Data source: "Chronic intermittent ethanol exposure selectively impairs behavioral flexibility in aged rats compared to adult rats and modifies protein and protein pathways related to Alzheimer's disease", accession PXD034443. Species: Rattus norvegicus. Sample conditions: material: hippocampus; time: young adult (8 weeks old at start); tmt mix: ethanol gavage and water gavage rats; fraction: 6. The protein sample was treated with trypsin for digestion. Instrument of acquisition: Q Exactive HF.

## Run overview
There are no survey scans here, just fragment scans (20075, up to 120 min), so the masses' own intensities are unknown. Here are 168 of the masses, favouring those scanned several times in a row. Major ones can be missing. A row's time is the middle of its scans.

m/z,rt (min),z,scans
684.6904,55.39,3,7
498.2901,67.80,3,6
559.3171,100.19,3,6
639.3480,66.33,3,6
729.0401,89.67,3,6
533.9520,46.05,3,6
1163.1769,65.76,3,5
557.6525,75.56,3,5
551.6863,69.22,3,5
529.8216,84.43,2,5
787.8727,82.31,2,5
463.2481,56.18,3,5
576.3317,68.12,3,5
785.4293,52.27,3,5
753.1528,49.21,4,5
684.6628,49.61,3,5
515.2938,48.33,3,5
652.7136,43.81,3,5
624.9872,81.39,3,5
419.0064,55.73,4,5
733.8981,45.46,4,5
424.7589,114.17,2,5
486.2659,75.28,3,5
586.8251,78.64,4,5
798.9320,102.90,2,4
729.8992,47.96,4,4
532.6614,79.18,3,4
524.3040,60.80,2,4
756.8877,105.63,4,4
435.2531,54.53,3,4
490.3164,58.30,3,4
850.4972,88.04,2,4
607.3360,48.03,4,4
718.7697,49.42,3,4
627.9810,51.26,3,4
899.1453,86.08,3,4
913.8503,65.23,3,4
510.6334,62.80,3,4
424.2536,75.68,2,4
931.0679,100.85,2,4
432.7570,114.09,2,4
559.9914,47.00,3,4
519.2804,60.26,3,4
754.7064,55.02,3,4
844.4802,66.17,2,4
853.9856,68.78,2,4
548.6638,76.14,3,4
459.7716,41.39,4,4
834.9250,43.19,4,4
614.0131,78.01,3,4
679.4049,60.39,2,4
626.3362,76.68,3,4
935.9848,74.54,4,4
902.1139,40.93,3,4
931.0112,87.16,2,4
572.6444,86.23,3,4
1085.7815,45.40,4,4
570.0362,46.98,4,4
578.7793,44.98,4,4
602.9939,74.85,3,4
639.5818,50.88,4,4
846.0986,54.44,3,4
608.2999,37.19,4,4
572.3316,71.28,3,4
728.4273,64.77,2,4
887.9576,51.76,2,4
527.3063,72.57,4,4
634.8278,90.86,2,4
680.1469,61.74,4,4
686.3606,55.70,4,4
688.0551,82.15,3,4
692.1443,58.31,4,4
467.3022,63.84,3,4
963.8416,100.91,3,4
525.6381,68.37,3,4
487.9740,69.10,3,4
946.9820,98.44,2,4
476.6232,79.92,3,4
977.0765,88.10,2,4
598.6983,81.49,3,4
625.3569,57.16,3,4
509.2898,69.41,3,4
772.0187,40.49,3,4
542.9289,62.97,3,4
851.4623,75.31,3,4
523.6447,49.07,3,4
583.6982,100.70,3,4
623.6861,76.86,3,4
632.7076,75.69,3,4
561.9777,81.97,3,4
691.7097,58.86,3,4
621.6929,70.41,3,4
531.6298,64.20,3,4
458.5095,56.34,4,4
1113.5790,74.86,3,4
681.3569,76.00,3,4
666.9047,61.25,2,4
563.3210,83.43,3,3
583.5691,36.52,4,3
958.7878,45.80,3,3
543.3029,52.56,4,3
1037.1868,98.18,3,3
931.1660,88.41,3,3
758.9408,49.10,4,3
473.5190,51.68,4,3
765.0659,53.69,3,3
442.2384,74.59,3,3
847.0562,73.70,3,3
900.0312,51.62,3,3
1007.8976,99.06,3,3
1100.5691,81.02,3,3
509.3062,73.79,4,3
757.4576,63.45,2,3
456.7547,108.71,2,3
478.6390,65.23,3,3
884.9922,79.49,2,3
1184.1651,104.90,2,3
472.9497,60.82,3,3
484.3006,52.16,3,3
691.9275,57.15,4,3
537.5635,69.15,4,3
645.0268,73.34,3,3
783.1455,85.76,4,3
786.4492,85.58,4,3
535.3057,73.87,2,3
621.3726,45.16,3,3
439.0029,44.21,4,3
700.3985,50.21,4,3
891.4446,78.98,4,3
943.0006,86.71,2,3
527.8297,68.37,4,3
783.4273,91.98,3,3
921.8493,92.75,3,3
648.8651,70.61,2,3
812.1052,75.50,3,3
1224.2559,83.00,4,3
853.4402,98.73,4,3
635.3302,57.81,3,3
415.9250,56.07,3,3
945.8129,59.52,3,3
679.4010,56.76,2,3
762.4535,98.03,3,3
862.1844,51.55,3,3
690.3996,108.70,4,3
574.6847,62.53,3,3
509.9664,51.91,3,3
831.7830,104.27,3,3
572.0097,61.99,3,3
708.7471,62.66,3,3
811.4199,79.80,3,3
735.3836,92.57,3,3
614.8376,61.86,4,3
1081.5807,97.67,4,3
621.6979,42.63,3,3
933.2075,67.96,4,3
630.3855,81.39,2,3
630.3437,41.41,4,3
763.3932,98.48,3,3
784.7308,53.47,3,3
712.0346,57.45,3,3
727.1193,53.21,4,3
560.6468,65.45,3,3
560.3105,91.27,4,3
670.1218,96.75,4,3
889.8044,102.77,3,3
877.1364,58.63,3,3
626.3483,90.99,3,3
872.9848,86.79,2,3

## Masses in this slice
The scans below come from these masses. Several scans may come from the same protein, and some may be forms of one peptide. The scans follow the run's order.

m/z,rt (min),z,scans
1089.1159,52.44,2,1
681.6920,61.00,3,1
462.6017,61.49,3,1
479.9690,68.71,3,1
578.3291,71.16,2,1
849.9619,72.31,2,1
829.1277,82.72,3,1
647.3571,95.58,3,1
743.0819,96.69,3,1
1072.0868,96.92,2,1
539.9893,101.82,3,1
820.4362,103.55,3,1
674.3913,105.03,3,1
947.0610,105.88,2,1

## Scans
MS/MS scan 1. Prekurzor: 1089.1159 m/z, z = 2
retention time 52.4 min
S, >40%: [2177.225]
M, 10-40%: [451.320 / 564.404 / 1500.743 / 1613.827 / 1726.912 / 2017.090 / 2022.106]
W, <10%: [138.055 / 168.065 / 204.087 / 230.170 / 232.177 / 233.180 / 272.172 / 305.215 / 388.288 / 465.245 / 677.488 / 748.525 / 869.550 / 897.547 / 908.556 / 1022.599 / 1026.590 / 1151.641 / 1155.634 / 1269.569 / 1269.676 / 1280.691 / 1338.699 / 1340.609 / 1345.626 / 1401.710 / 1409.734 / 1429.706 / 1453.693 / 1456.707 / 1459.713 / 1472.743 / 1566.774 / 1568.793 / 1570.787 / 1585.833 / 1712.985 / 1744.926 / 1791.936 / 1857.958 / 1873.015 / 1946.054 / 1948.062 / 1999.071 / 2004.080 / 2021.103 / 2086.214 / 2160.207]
Assigned peaks: 451.320 is y1, 564.404 is y2, 677.488 is y3, 748.525 is y4, 908.556 is y5, 1022.599 is y6, 1151.641 is y7, 1280.691 is y8, 1712.985 is y9, 465.245 is b1, 897.547 is b2, 1026.590 is b3, 1155.634 is b4, 1269.676 is b5, 1429.706 is b6, 1500.743 is b7, 1613.827 is b8, 1726.912 is b9, 869.550 is a2, 1401.710 is a6, 1472.743 is a7, 1585.833 is a8, 2177.225 is precursor, 305.215 is intact tag
Potential peptides:
- [TMTpro]-C[Carbamidomethyl]K[TMTpro]EENC[Carbamidomethyl]AILK[TMTpro] | confident, 99%
Source protein: Thimet oligopeptidase (Thop1, P24155)

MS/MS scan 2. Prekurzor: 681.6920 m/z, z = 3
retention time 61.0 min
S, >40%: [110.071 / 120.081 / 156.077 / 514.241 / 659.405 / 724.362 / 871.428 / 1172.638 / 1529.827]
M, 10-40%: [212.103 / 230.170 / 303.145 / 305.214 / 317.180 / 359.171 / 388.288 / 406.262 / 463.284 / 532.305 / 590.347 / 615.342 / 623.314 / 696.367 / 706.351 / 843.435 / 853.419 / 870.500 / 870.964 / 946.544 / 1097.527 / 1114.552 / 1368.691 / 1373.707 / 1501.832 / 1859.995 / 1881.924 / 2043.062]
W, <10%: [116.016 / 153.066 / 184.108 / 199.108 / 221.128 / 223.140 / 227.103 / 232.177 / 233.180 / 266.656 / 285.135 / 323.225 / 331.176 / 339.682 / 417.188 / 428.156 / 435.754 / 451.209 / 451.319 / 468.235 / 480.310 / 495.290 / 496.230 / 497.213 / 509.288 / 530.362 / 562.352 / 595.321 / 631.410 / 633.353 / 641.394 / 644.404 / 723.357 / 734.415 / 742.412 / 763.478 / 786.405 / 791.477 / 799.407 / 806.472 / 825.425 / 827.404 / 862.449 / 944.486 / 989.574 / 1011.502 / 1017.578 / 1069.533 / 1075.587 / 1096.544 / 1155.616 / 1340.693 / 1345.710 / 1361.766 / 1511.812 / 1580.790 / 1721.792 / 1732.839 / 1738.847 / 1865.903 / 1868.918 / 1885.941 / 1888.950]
Assigned peaks: 156.077 is y1, 303.145 is y2, 417.188 is y3, 514.241 is y4, 946.544 is y5, 1075.587 is y6, 1172.638 is y7, 1580.790 is y10, 406.262 is b1, 463.284 is b2, 623.314 is b3, 724.362 is b4, 871.428 is b5, 1097.527 is b7, 1529.827 is b8, 870.964 is b10++, 285.135 is y2-H2O, 496.230 is y4-H2O, 497.213 is y4-NH3, 1155.616 is y7-NH3, 706.351 is b4-H2O, 853.419 is b5-H2O, 1511.812 is b8-H2O, 862.449 is b10-NH3++, 595.321 is a3, 696.367 is a4, 843.435 is a5, 1069.533 is a7, 1501.832 is a8, 2043.062 is precursor, 184.108 is internal PN-CO, 199.108 is internal PE-CO, 212.103 is internal PN, 227.103 is internal PE, 359.171 is internal PNF, 530.362 is internal K[TMTpro]P, 562.352 is internal EK[TMTpro], 641.394 is internal PEK[TMTpro]-H2O, 644.404 is internal K[TMTpro]PN, 659.405 is internal PEK[TMTpro], 791.477 is internal K[TMTpro]PNF, 806.472 is internal FPEK[TMTpro], 870.500 is internal PEK[TMTpro]PN, 110.071 is imm. H, 120.081 is imm. F, 305.214 is intact tag
Potential peptides:
- [TMTpro]-TGC[Carbamidomethyl]TFPEK[TMTpro]PNFH | confident, 99%
Source protein: Adenosine kinase (Adk, A0A0G2K6X9)

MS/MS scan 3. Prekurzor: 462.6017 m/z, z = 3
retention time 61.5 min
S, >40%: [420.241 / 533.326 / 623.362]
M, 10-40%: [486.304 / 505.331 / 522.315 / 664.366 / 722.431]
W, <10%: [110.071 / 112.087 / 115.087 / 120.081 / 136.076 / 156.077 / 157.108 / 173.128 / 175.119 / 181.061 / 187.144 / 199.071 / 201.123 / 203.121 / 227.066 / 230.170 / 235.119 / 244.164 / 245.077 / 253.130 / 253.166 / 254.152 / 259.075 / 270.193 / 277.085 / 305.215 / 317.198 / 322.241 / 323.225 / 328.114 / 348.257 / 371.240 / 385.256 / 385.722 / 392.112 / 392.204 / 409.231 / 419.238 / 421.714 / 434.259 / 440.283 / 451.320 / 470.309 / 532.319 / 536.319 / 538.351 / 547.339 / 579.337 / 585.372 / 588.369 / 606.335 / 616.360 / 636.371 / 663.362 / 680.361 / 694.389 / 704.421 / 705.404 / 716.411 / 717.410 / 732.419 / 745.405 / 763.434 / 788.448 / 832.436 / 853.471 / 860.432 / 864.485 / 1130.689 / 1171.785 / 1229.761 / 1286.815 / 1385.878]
Assigned peaks: 156.077 is y1, 253.130 is y2, 409.231 is y3, 522.315 is y4, 623.362 is y5, 722.431 is y6, 853.471 is y7, 420.241 is b1, 533.326 is b2, 664.366 is b3, 763.434 is b4, 864.485 is b5, 235.119 is y2-H2O, 392.204 is y3-NH3, 606.335 is y5-NH3, 704.421 is y6-H2O, 705.404 is y6-NH3, 505.331 is a2, 636.371 is a3, 173.128 is internal VT-CO, 201.123 is internal VT, 270.193 is internal IR, 371.240 is internal TIR, 470.309 is internal VTIR, 110.071 is imm. H, 112.087 is imm. R-NH3, 305.215 is intact tag
Potential peptides:
- [TMTpro]-DIMVTIRPH | confident, 99%
Source protein: Electrogenic aspartate/glutamate antiporter SLC25A13, mitochondrial (Slc25a13, F1LZW6)

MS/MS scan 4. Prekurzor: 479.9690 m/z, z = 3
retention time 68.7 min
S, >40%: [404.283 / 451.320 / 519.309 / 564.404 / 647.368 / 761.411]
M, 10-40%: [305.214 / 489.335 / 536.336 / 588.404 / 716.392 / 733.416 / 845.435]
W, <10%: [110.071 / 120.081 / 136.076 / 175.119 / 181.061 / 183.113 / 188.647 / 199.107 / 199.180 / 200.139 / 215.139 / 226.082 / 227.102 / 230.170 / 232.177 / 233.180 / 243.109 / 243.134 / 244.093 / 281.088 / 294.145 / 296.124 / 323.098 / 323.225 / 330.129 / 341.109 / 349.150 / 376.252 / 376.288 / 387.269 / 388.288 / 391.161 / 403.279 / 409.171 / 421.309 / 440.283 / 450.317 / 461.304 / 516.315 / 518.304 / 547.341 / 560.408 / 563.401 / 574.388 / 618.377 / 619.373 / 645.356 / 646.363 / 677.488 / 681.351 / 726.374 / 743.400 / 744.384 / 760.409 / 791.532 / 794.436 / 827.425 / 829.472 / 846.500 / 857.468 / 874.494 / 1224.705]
Assigned peaks: 451.320 is y1, 564.404 is y2, 677.488 is y3, 791.532 is y4, 404.283 is b1, 519.309 is b2, 647.368 is b3, 761.411 is b4, 874.494 is b5, 743.400 is b4-H2O, 744.384 is b4-NH3, 857.468 is b5-NH3, 376.288 is a1, 619.373 is a3, 733.416 is a4, 846.500 is a5, 243.109 is internal QN, 244.093 is internal DQ, 305.214 is intact tag
Potential peptides:
- [TMTpro]-VDQNLLK[TMTpro] | confident, 99%
Source protein: Thimet oligopeptidase (Thop1, P24155)

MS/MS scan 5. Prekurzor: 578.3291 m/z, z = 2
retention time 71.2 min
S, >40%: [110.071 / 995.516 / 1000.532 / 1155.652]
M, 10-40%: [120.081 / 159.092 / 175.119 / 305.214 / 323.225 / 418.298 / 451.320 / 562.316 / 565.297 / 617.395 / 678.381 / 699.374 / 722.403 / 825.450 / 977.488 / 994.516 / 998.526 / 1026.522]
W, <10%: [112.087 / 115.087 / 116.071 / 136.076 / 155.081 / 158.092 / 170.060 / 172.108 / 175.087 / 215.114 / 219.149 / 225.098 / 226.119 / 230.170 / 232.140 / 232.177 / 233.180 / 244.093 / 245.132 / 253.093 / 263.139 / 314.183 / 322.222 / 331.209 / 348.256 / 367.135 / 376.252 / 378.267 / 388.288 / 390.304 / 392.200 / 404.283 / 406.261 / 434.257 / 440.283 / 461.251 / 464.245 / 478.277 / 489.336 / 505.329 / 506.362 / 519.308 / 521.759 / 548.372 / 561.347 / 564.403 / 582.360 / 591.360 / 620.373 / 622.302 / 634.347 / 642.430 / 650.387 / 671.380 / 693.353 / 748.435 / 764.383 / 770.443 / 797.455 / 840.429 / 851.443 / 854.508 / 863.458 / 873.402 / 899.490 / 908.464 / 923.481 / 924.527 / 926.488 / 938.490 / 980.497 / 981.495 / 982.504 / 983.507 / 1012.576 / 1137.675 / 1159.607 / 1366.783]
Assigned peaks: 175.119 is y1, 232.140 is y2, 331.209 is y3, 478.277 is y4, 591.360 is y5, 722.403 is y6, 434.257 is b1, 565.297 is b2, 678.381 is b3, 825.450 is b4, 158.092 is y1-NH3, 215.114 is y2-NH3, 314.183 is y3-NH3, 461.251 is y4-NH3, 406.261 is a1, 650.387 is a3, 797.455 is a4, 1155.652 is precursor, 112.087 is imm. R-NH3, 120.081 is imm. F, 305.214 is intact tag
Potential peptides:
- [TMTpro]-EMIFVGR | confident, 99%
Source protein: Centrosomal protein 170 (Cep170, A0A0G2K315)

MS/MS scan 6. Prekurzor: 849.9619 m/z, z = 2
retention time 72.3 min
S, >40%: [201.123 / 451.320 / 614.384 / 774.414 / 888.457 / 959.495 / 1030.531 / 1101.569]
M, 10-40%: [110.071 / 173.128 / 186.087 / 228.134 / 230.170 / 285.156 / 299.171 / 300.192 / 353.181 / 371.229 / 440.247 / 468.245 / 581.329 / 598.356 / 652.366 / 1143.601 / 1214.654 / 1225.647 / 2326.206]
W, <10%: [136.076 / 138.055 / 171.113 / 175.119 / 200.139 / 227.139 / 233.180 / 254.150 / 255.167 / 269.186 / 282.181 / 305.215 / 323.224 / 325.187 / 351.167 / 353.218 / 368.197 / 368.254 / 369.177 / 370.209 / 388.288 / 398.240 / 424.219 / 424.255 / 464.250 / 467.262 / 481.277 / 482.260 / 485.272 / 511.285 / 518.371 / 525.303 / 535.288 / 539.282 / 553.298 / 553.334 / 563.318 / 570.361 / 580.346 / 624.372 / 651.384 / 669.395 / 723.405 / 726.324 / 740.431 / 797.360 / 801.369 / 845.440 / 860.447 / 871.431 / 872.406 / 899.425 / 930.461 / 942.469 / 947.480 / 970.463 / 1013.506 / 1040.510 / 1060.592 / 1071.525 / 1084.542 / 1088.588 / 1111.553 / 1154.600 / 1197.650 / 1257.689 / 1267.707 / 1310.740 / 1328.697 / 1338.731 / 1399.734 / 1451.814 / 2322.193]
Assigned peaks: 451.320 is y1, 614.384 is y2, 774.414 is y3, 888.457 is y4, 959.495 is y5, 1030.531 is y6, 1101.569 is y7, 1214.654 is y8, 1328.697 is y9, 1399.734 is y10, 201.123 is b2, 300.192 is b3, 371.229 is b4, 485.272 is b5, 598.356 is b6, 669.395 is b7, 740.431 is b8, 871.431 is y4-NH3, 942.469 is y5-NH3, 1013.506 is y6-NH3, 1084.542 is y7-NH3, 282.181 is b3-H2O, 353.218 is b4-H2O, 467.262 is b5-H2O, 468.245 is b5-NH3, 580.346 is b6-H2O, 581.329 is b6-NH3, 651.384 is b7-H2O, 652.366 is b7-NH3, 723.405 is b8-NH3, 173.128 is a2, 570.361 is a6, 171.113 is internal VA, 186.087 is internal AN, 200.139 is internal NL-CO, 228.134 is internal NL, 285.156 is internal VAN, 299.171 is internal ANL, 370.209 is internal ANLA, 398.240 is internal LVAN, 136.076 is imm. Y, 305.215 is intact tag
Potential peptides:
- SLVANLAAANC[Carbamidomethyl]YK[TMTpro] | confident, 99%
Source protein: Adenosine kinase (Adk, A0A0G2K6X9)

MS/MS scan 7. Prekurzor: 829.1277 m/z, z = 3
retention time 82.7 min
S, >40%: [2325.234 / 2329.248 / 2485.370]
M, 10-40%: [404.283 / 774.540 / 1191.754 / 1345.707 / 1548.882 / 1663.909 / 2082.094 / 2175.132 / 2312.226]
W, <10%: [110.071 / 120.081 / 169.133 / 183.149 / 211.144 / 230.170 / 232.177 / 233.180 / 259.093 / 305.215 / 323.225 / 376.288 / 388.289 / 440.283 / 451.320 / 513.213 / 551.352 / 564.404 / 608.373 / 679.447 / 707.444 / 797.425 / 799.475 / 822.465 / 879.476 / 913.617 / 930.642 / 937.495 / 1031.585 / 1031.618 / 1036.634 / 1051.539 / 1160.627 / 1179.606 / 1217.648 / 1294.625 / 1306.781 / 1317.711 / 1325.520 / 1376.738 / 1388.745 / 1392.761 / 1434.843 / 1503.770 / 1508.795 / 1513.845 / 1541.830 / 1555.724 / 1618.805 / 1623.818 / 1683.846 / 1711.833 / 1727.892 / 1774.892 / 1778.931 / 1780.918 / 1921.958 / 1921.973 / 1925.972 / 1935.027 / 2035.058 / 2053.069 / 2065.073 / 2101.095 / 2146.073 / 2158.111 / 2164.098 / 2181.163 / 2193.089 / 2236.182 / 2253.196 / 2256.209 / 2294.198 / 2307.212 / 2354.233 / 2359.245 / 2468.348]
Assigned peaks: 451.320 is y1, 564.404 is y2, 774.540 is y4, 930.642 is y5, 1191.754 is y7, 1306.781 is y8, 1434.843 is y9, 1548.882 is y10, 1663.909 is y11, 1778.931 is y12, 1935.027 is y14, 2082.094 is y15, 404.283 is b1, 551.352 is b2, 608.373 is b3, 707.444 is b4, 822.465 is b5, 937.495 is b6, 1051.539 is b7, 1179.606 is b8, 1294.625 is b9, 1555.724 is b11, 1711.833 is b12, 1921.973 is b14, 2035.058 is b15, 913.617 is y5-NH3, 2065.073 is y15-NH3, 376.288 is a1, 679.447 is a4, 1683.846 is a12, 2485.370 is precursor, 120.081 is imm. F, 305.215 is intact tag
Potential peptides:
- [TMTpro]-VFGVDDNQDFNRPIIK[TMTpro] | confident, 99%
Source protein: Centrosomal protein 170 (Cep170, A0A0G2K315)

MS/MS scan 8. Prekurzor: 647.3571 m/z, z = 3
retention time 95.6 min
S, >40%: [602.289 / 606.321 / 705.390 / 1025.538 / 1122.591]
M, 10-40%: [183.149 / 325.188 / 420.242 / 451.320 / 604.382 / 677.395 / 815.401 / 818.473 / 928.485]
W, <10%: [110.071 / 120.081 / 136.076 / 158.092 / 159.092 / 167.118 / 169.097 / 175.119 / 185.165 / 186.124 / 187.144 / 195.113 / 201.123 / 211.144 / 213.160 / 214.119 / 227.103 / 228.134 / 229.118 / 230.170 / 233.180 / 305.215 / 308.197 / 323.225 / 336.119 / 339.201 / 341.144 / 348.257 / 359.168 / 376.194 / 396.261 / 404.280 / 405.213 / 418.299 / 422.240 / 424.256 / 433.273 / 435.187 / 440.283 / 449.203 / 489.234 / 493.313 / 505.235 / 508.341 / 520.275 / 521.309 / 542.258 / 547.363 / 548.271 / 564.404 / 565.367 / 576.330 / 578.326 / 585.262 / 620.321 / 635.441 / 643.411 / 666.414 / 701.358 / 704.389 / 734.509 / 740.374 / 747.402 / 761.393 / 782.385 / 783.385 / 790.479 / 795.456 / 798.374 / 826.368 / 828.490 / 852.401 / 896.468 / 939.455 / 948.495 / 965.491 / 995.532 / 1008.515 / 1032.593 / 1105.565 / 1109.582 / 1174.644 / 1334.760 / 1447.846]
Assigned peaks: 175.119 is y1, 376.194 is y3, 505.235 is y4, 602.289 is y5, 701.358 is y6, 815.401 is y7, 928.485 is y8, 1025.538 is y9, 1122.591 is y10, 420.242 is b1, 606.321 is b2, 705.390 is b3, 818.473 is b4, 158.092 is y1-NH3, 359.168 is y3-NH3, 585.262 is y5-NH3, 798.374 is y7-NH3, 1008.515 is y9-NH3, 1105.565 is y10-NH3, 578.326 is a2, 677.395 is a3, 790.479 is a4, 167.118 is internal PP-CO, 183.149 is internal IP-CO, 185.165 is internal VI-CO, 186.124 is internal NV-CO, 195.113 is internal PP, 211.144 is internal IP, 213.160 is internal VI, 214.119 is internal NV, 227.103 is internal PE, 228.134 is internal IN, 308.197 is internal IPP, 325.188 is internal PIN, 341.144 is internal PEN, 422.240 is internal PPIN, 424.256 is internal PINV, 521.309 is internal PPINV, 159.092 is imm. W, 305.215 is intact tag
Potential peptides:
- [TMTpro]-DWVIPPINVPENSR | confident, 99%
Source protein: Cadherin-4 (Cdh4, A0A0G2K728)

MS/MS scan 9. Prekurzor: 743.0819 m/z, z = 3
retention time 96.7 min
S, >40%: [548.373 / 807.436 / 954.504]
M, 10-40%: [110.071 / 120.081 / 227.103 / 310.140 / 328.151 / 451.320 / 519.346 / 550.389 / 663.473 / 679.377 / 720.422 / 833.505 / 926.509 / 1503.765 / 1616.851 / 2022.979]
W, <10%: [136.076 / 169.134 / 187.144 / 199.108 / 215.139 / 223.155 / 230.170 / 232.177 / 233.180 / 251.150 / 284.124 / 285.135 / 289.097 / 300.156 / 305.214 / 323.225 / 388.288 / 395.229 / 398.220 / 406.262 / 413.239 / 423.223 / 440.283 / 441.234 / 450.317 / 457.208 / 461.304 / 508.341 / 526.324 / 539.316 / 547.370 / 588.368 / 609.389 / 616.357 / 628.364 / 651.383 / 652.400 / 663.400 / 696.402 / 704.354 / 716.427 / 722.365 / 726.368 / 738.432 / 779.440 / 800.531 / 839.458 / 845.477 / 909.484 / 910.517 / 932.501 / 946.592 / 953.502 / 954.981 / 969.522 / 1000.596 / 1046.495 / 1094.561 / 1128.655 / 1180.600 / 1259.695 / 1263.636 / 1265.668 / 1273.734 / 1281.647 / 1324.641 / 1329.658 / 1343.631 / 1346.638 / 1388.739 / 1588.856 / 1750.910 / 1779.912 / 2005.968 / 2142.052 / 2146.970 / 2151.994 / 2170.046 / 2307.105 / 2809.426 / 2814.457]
Assigned peaks: 451.320 is y1, 548.373 is y2, 663.400 is y3, 720.422 is y4, 833.505 is y5, 946.592 is y6, 1273.734 is y9, 406.262 is b1, 519.346 is b2, 679.377 is b3, 807.436 is b4, 954.504 is b5, 1180.600 is b7, 1281.647 is b8, 628.364 is y9-H2O++, 1263.636 is b8-H2O, 651.383 is a3, 779.440 is a4, 926.509 is a5, 187.144 is internal TL-CO, 199.108 is internal PE-CO, 215.139 is internal TL, 227.103 is internal PE, 289.097 is internal C[Carbamidomethyl]Q, 310.140 is internal PET-H2O, 328.151 is internal PET, 441.234 is internal PETL, 120.081 is imm. F, 305.214 is intact tag
Potential peptides:
- [TMTpro]-TLC[Carbamidomethyl]QFPETLLGDPK[TMTpro] | confident, 99%
Source protein: Potassium voltage-gated channel subfamily A member 3 (Kcna3, P15384)

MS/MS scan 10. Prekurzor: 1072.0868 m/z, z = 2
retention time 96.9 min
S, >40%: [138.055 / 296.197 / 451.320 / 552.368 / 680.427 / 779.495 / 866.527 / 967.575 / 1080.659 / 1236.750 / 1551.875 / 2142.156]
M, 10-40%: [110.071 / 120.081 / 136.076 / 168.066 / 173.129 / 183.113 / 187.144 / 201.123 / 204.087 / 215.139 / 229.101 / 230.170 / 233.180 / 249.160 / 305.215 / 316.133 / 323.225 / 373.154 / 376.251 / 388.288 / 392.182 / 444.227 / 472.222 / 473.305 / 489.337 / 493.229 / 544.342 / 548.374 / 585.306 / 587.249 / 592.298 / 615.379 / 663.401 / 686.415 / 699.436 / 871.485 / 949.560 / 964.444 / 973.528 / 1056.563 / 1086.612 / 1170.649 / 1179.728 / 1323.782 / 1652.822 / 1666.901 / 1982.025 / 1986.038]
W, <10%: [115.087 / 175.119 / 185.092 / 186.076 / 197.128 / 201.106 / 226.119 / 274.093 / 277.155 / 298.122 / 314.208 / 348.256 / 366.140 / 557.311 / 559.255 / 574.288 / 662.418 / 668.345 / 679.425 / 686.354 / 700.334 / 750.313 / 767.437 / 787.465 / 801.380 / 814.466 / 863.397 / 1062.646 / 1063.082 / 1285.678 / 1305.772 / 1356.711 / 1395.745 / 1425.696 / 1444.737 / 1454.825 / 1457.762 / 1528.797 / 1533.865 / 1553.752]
Assigned peaks: 451.320 is y1, 552.368 is y2, 680.427 is y3, 779.495 is y4, 866.527 is y5, 967.575 is y6, 1080.659 is y7, 1179.728 is y8, 1236.750 is y9, 1323.782 is y10, 1454.825 is y11, 1551.875 is y12, 1666.901 is y13, 201.123 is b2, 314.208 is b3, 592.298 is b5, 964.444 is b9, 662.418 is y3-H2O, 663.401 is y3-NH3, 949.560 is y6-H2O, 1062.646 is y7-H2O, 1305.772 is y10-H2O, 1533.865 is y12-H2O, 767.437 is y12-H2O++, 183.113 is b2-H2O, 296.197 is b3-H2O, 574.288 is b5-H2O, 173.129 is a2, 1063.082 is precursor-H2O++, 187.144 is internal TL-CO, 197.128 is internal TL-H2O, 201.106 is internal PM-CO, 215.139 is internal TL, 229.101 is internal PM, 249.160 is internal LY-CO, 277.155 is internal LY, 298.122 is internal PMS-H2O, 316.133 is internal PMS, 373.154 is internal PMSG, 392.182 is internal LYD, 472.222 is internal PMSGV, 493.229 is internal TLYD, 585.306 is internal PMSGVL, 136.076 is imm. Y, 305.215 is intact tag
Potential peptides:
- VTLYDPMSGVLTSVQTK[TMTpro] | confident, 99%
Source protein: E3 ubiquitin-protein ligase NEDD4 (Nedd4, Q62940)

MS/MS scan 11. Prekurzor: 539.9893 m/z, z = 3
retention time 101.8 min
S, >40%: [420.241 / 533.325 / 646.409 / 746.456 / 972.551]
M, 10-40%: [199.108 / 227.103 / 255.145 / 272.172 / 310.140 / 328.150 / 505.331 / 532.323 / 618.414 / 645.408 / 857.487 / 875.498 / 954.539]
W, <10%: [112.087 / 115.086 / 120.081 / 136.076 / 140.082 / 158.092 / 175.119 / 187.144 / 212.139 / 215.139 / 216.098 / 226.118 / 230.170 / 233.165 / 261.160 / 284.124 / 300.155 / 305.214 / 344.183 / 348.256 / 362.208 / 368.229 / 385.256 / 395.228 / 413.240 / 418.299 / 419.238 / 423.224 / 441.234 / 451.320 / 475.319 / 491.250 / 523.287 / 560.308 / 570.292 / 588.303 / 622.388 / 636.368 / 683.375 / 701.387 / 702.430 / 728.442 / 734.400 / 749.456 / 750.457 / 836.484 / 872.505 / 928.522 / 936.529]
Assigned peaks: 175.119 is y1, 272.172 is y2, 385.256 is y3, 532.323 is y4, 645.408 is y5, 746.456 is y6, 875.498 is y7, 972.551 is y8, 420.241 is b1, 533.325 is b2, 646.409 is b3, 872.505 is b5, 158.092 is y1-NH3, 255.145 is y2-NH3, 368.229 is y3-NH3, 728.442 is y6-H2O, 857.487 is y7-H2O, 954.539 is y8-H2O, 505.331 is a2, 618.414 is a3, 187.144 is internal TL-CO, 199.108 is internal PE-CO, 215.139 is internal TL, 227.103 is internal PE, 233.165 is internal LF-CO, 261.160 is internal LF, 310.140 is internal PET-H2O, 328.150 is internal PET, 344.183 is internal ETL, 362.208 is internal TLF, 441.234 is internal IPET, 491.250 is internal ETLF, 588.303 is internal PETLF, 701.387 is internal PETLFI, 112.087 is imm. R-NH3, 120.081 is imm. F, 305.214 is intact tag
Potential peptides:
- [TMTpro]-DIIPETLFIPR | confident, 99%
Source protein: Cadherin 10 (Cdh10, F1LR98)

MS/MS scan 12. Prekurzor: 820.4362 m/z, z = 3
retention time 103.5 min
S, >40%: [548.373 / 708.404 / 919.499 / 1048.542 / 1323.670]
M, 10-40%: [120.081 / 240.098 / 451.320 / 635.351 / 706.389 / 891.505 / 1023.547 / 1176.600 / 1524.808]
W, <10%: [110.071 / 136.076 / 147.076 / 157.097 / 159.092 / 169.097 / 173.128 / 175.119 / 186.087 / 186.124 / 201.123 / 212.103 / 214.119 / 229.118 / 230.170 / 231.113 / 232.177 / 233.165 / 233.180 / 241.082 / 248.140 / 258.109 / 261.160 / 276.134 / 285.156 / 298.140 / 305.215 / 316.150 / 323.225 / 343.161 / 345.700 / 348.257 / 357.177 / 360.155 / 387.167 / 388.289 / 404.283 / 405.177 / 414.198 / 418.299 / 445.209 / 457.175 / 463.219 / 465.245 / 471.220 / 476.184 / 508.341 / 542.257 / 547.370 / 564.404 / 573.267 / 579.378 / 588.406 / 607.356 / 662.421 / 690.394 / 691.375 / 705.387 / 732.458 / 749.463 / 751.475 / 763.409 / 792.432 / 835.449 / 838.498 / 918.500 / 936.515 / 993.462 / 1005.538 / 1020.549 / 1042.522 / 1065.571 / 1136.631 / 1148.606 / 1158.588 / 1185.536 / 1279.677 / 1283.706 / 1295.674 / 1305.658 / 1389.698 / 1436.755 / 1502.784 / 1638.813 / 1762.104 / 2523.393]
Assigned peaks: 451.320 is y1, 548.373 is y2, 708.404 is y3, 936.515 is y5, 1023.547 is y6, 1136.631 is y7, 1283.706 is y8, 465.245 is b1, 635.351 is b3, 706.389 is b4, 763.409 is b5, 919.499 is b7, 1048.542 is b8, 1176.600 is b9, 1323.670 is b10, 1436.755 is b11, 1638.813 is b13, 690.394 is y3-H2O, 691.375 is y3-NH3, 918.500 is y5-H2O, 1005.538 is y6-H2O, 1158.588 is b9-H2O, 1305.658 is b10-H2O, 607.356 is a3, 891.505 is a7, 1020.549 is a8, 1148.606 is a9, 1295.674 is a10, 157.097 is internal GV, 173.128 is internal IS-CO, 186.087 is internal AGG, 201.123 is internal IS, 214.119 is internal GGV, 229.118 is internal VE, 233.165 is internal FI-CO, 240.098 is internal EQ-H2O, 248.140 is internal QF-CO, 258.109 is internal EQ, 261.160 is internal FI, 276.134 is internal QF, 285.156 is internal AGGV, 298.140 is internal ISD-H2O, 316.150 is internal ISD, 343.161 is internal GGVE, 357.177 is internal VEQ, 387.167 is internal EQF-H2O, 405.177 is internal EQF, 414.198 is internal GVEQ, 463.219 is internal FISD, 476.184 is internal SDIC[Carbamidomethyl], 120.081 is imm. F, 305.215 is intact tag
Potential peptides:
- [TMTpro]-C[Carbamidomethyl]GIAGGVEQFISDIC[Carbamidomethyl]PK[TMTpro] | confident, 99%
Source protein: CD9 antigen (Cd9, P40241)

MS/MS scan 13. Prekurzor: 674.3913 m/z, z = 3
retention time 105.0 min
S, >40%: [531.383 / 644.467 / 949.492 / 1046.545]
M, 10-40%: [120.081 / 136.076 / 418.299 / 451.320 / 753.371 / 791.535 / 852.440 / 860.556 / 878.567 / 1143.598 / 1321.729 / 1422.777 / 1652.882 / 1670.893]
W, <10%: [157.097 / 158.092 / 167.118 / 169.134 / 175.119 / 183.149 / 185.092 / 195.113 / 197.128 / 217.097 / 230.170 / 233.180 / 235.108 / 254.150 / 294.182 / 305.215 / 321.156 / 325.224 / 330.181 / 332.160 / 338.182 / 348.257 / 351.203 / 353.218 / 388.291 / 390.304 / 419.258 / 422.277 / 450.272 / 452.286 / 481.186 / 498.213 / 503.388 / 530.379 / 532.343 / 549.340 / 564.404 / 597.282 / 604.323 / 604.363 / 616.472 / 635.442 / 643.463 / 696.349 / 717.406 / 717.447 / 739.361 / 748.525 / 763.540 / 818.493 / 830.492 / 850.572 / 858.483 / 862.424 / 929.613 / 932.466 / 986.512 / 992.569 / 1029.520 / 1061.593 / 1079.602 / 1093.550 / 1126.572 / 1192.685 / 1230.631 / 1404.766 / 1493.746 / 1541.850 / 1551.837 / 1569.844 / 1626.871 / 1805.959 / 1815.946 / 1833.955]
Assigned peaks: 175.119 is y1, 338.182 is y2, 498.213 is y3, 597.282 is y4, 696.349 is y5, 753.371 is y6, 852.440 is y7, 949.492 is y8, 1046.545 is y9, 1143.598 is y10, 1230.631 is y11, 418.299 is b1, 531.383 is b2, 644.467 is b3, 791.535 is b4, 878.567 is b5, 158.092 is y1-NH3, 321.156 is y2-NH3, 481.186 is y3-NH3, 932.466 is y8-NH3, 1029.520 is y9-NH3, 1126.572 is y10-NH3, 860.556 is b5-H2O, 390.304 is a1, 503.388 is a2, 616.472 is a3, 763.540 is a4, 850.572 is a5, 157.097 is internal VG, 167.118 is internal PP-CO, 169.134 is internal PV-CO, 185.092 is internal SP, 195.113 is internal PP, 197.128 is internal PV, 217.097 is internal FS-H2O, 235.108 is internal FS, 254.150 is internal PVG, 294.182 is internal PPV, 332.160 is internal FSP, 351.203 is internal PPVG, 353.218 is internal PVGV, 450.272 is internal PPVGV, 452.286 is internal PVGVV, 549.340 is internal PPVGVV, 120.081 is imm. F, 136.076 is imm. Y, 305.215 is intact tag
Potential peptides:
- [TMTpro]-ILIFSPPPVGVVC[Carbamidomethyl]YR | confident, 99%
Source protein: DENN domain-containing protein 11 (Dennd11, Q0PGW2)

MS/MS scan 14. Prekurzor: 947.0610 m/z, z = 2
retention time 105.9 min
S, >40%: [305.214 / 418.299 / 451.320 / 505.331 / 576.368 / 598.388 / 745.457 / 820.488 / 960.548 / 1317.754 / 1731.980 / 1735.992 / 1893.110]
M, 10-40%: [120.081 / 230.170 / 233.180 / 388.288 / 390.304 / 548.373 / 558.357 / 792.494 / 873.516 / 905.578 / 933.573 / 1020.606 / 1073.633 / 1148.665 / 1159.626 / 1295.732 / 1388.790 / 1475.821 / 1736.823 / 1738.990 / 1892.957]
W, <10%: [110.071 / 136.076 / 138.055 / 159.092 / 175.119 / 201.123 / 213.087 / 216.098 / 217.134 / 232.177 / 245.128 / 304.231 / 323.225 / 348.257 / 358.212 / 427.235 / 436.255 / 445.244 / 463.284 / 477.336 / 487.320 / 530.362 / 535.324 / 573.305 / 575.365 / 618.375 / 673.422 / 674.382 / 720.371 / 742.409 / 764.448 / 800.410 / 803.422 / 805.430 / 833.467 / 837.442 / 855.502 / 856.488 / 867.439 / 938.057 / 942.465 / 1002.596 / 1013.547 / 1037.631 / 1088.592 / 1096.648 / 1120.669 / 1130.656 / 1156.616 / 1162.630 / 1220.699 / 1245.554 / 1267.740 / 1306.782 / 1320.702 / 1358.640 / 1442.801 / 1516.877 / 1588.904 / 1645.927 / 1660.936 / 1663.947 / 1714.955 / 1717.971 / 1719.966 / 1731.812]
Assigned peaks: 451.320 is y1, 598.388 is y2, 745.457 is y3, 873.516 is y4, 960.548 is y5, 1073.633 is y6, 1220.699 is y7, 1317.754 is y8, 1388.790 is y9, 1475.821 is y10, 418.299 is b1, 505.331 is b2, 576.368 is b3, 673.422 is b4, 820.488 is b5, 933.573 is b6, 1020.606 is b7, 1148.665 is b8, 1295.732 is b9, 1442.801 is b10, 855.502 is y4-H2O, 856.488 is y4-NH3, 487.320 is b2-H2O, 558.357 is b3-H2O, 1002.596 is b7-H2O, 1130.656 is b8-H2O, 390.304 is a1, 477.336 is a2, 548.373 is a3, 792.494 is a5, 905.578 is a6, 1120.669 is a8, 1267.740 is a9, 938.057 is precursor-H2O++, 1893.110 is precursor, 201.123 is internal IS, 216.098 is internal SQ, 217.134 is internal PF-CO, 245.128 is internal PF, 358.212 is internal PFI, 445.244 is internal PFIS, 573.305 is internal PFISQ, 720.371 is internal PFISQF, 120.081 is imm. F, 305.214 is intact tag
Potential peptides:
- [TMTpro]-LSAPFISQFFK[TMTpro] | confident, 99%
Source protein: Adenosine kinase (Adk, A0A0G2K6X9)

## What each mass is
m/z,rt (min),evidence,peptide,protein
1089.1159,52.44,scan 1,[TMTpro]-C[Carbamidomethyl]K[TMTpro]EENC[Carbamidomethyl]AILK[TMTpro],Thop1
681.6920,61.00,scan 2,[TMTpro]-TGC[Carbamidomethyl]TFPEK[TMTpro]PNFH,Adk
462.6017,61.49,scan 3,[TMTpro]-DIMVTIRPH,Slc25a13
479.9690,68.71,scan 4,[TMTpro]-VDQNLLK[TMTpro],Thop1
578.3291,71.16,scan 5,[TMTpro]-EMIFVGR,Cep170
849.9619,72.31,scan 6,SLVANLAAANC[Carbamidomethyl]YK[TMTpro],Adk
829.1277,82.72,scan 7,[TMTpro]-VFGVDDNQDFNRPIIK[TMTpro],Cep170
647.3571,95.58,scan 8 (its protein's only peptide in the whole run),[TMTpro]-DWVIPPINVPENSR,Cdh4 (rests on one peptide)
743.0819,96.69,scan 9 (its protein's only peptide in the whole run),[TMTpro]-TLC[Carbamidomethyl]QFPETLLGDPK[TMTpro],Kcna3 (rests on one peptide)
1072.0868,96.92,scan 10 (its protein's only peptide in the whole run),VTLYDPMSGVLTSVQTK[TMTpro],Nedd4 (rests on one peptide)
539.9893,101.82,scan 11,[TMTpro]-DIIPETLFIPR,Cdh10
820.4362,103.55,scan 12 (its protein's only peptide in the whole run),[TMTpro]-C[Carbamidomethyl]GIAGGVEQFISDIC[Carbamidomethyl]PK[TMTpro],Cd9 (rests on one peptide)
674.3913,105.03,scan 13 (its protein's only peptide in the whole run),[TMTpro]-ILIFSPPPVGVVC[Carbamidomethyl]YR,Dennd11 (rests on one peptide)
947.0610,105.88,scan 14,[TMTpro]-LSAPFISQFFK[TMTpro],Adk

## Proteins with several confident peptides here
- Scans 1 and 4: 2 peptides of Thimet oligopeptidase (Thop1, P24155). These scans cover residues 248-257 and 351-357 of its 687 residues.
- Scans 2, 6 and 14: 3 peptides of Adenosine kinase (Adk, A0A0G2K6X9). These scans cover residues 191-203, 255-265 and 392-403 of its 403 residues.
- Scans 5 and 7: 2 peptides of Centrosomal protein 170 (Cep170, A0A0G2K315). These scans cover residues 21-27 and 582-597 of its 1650 residues.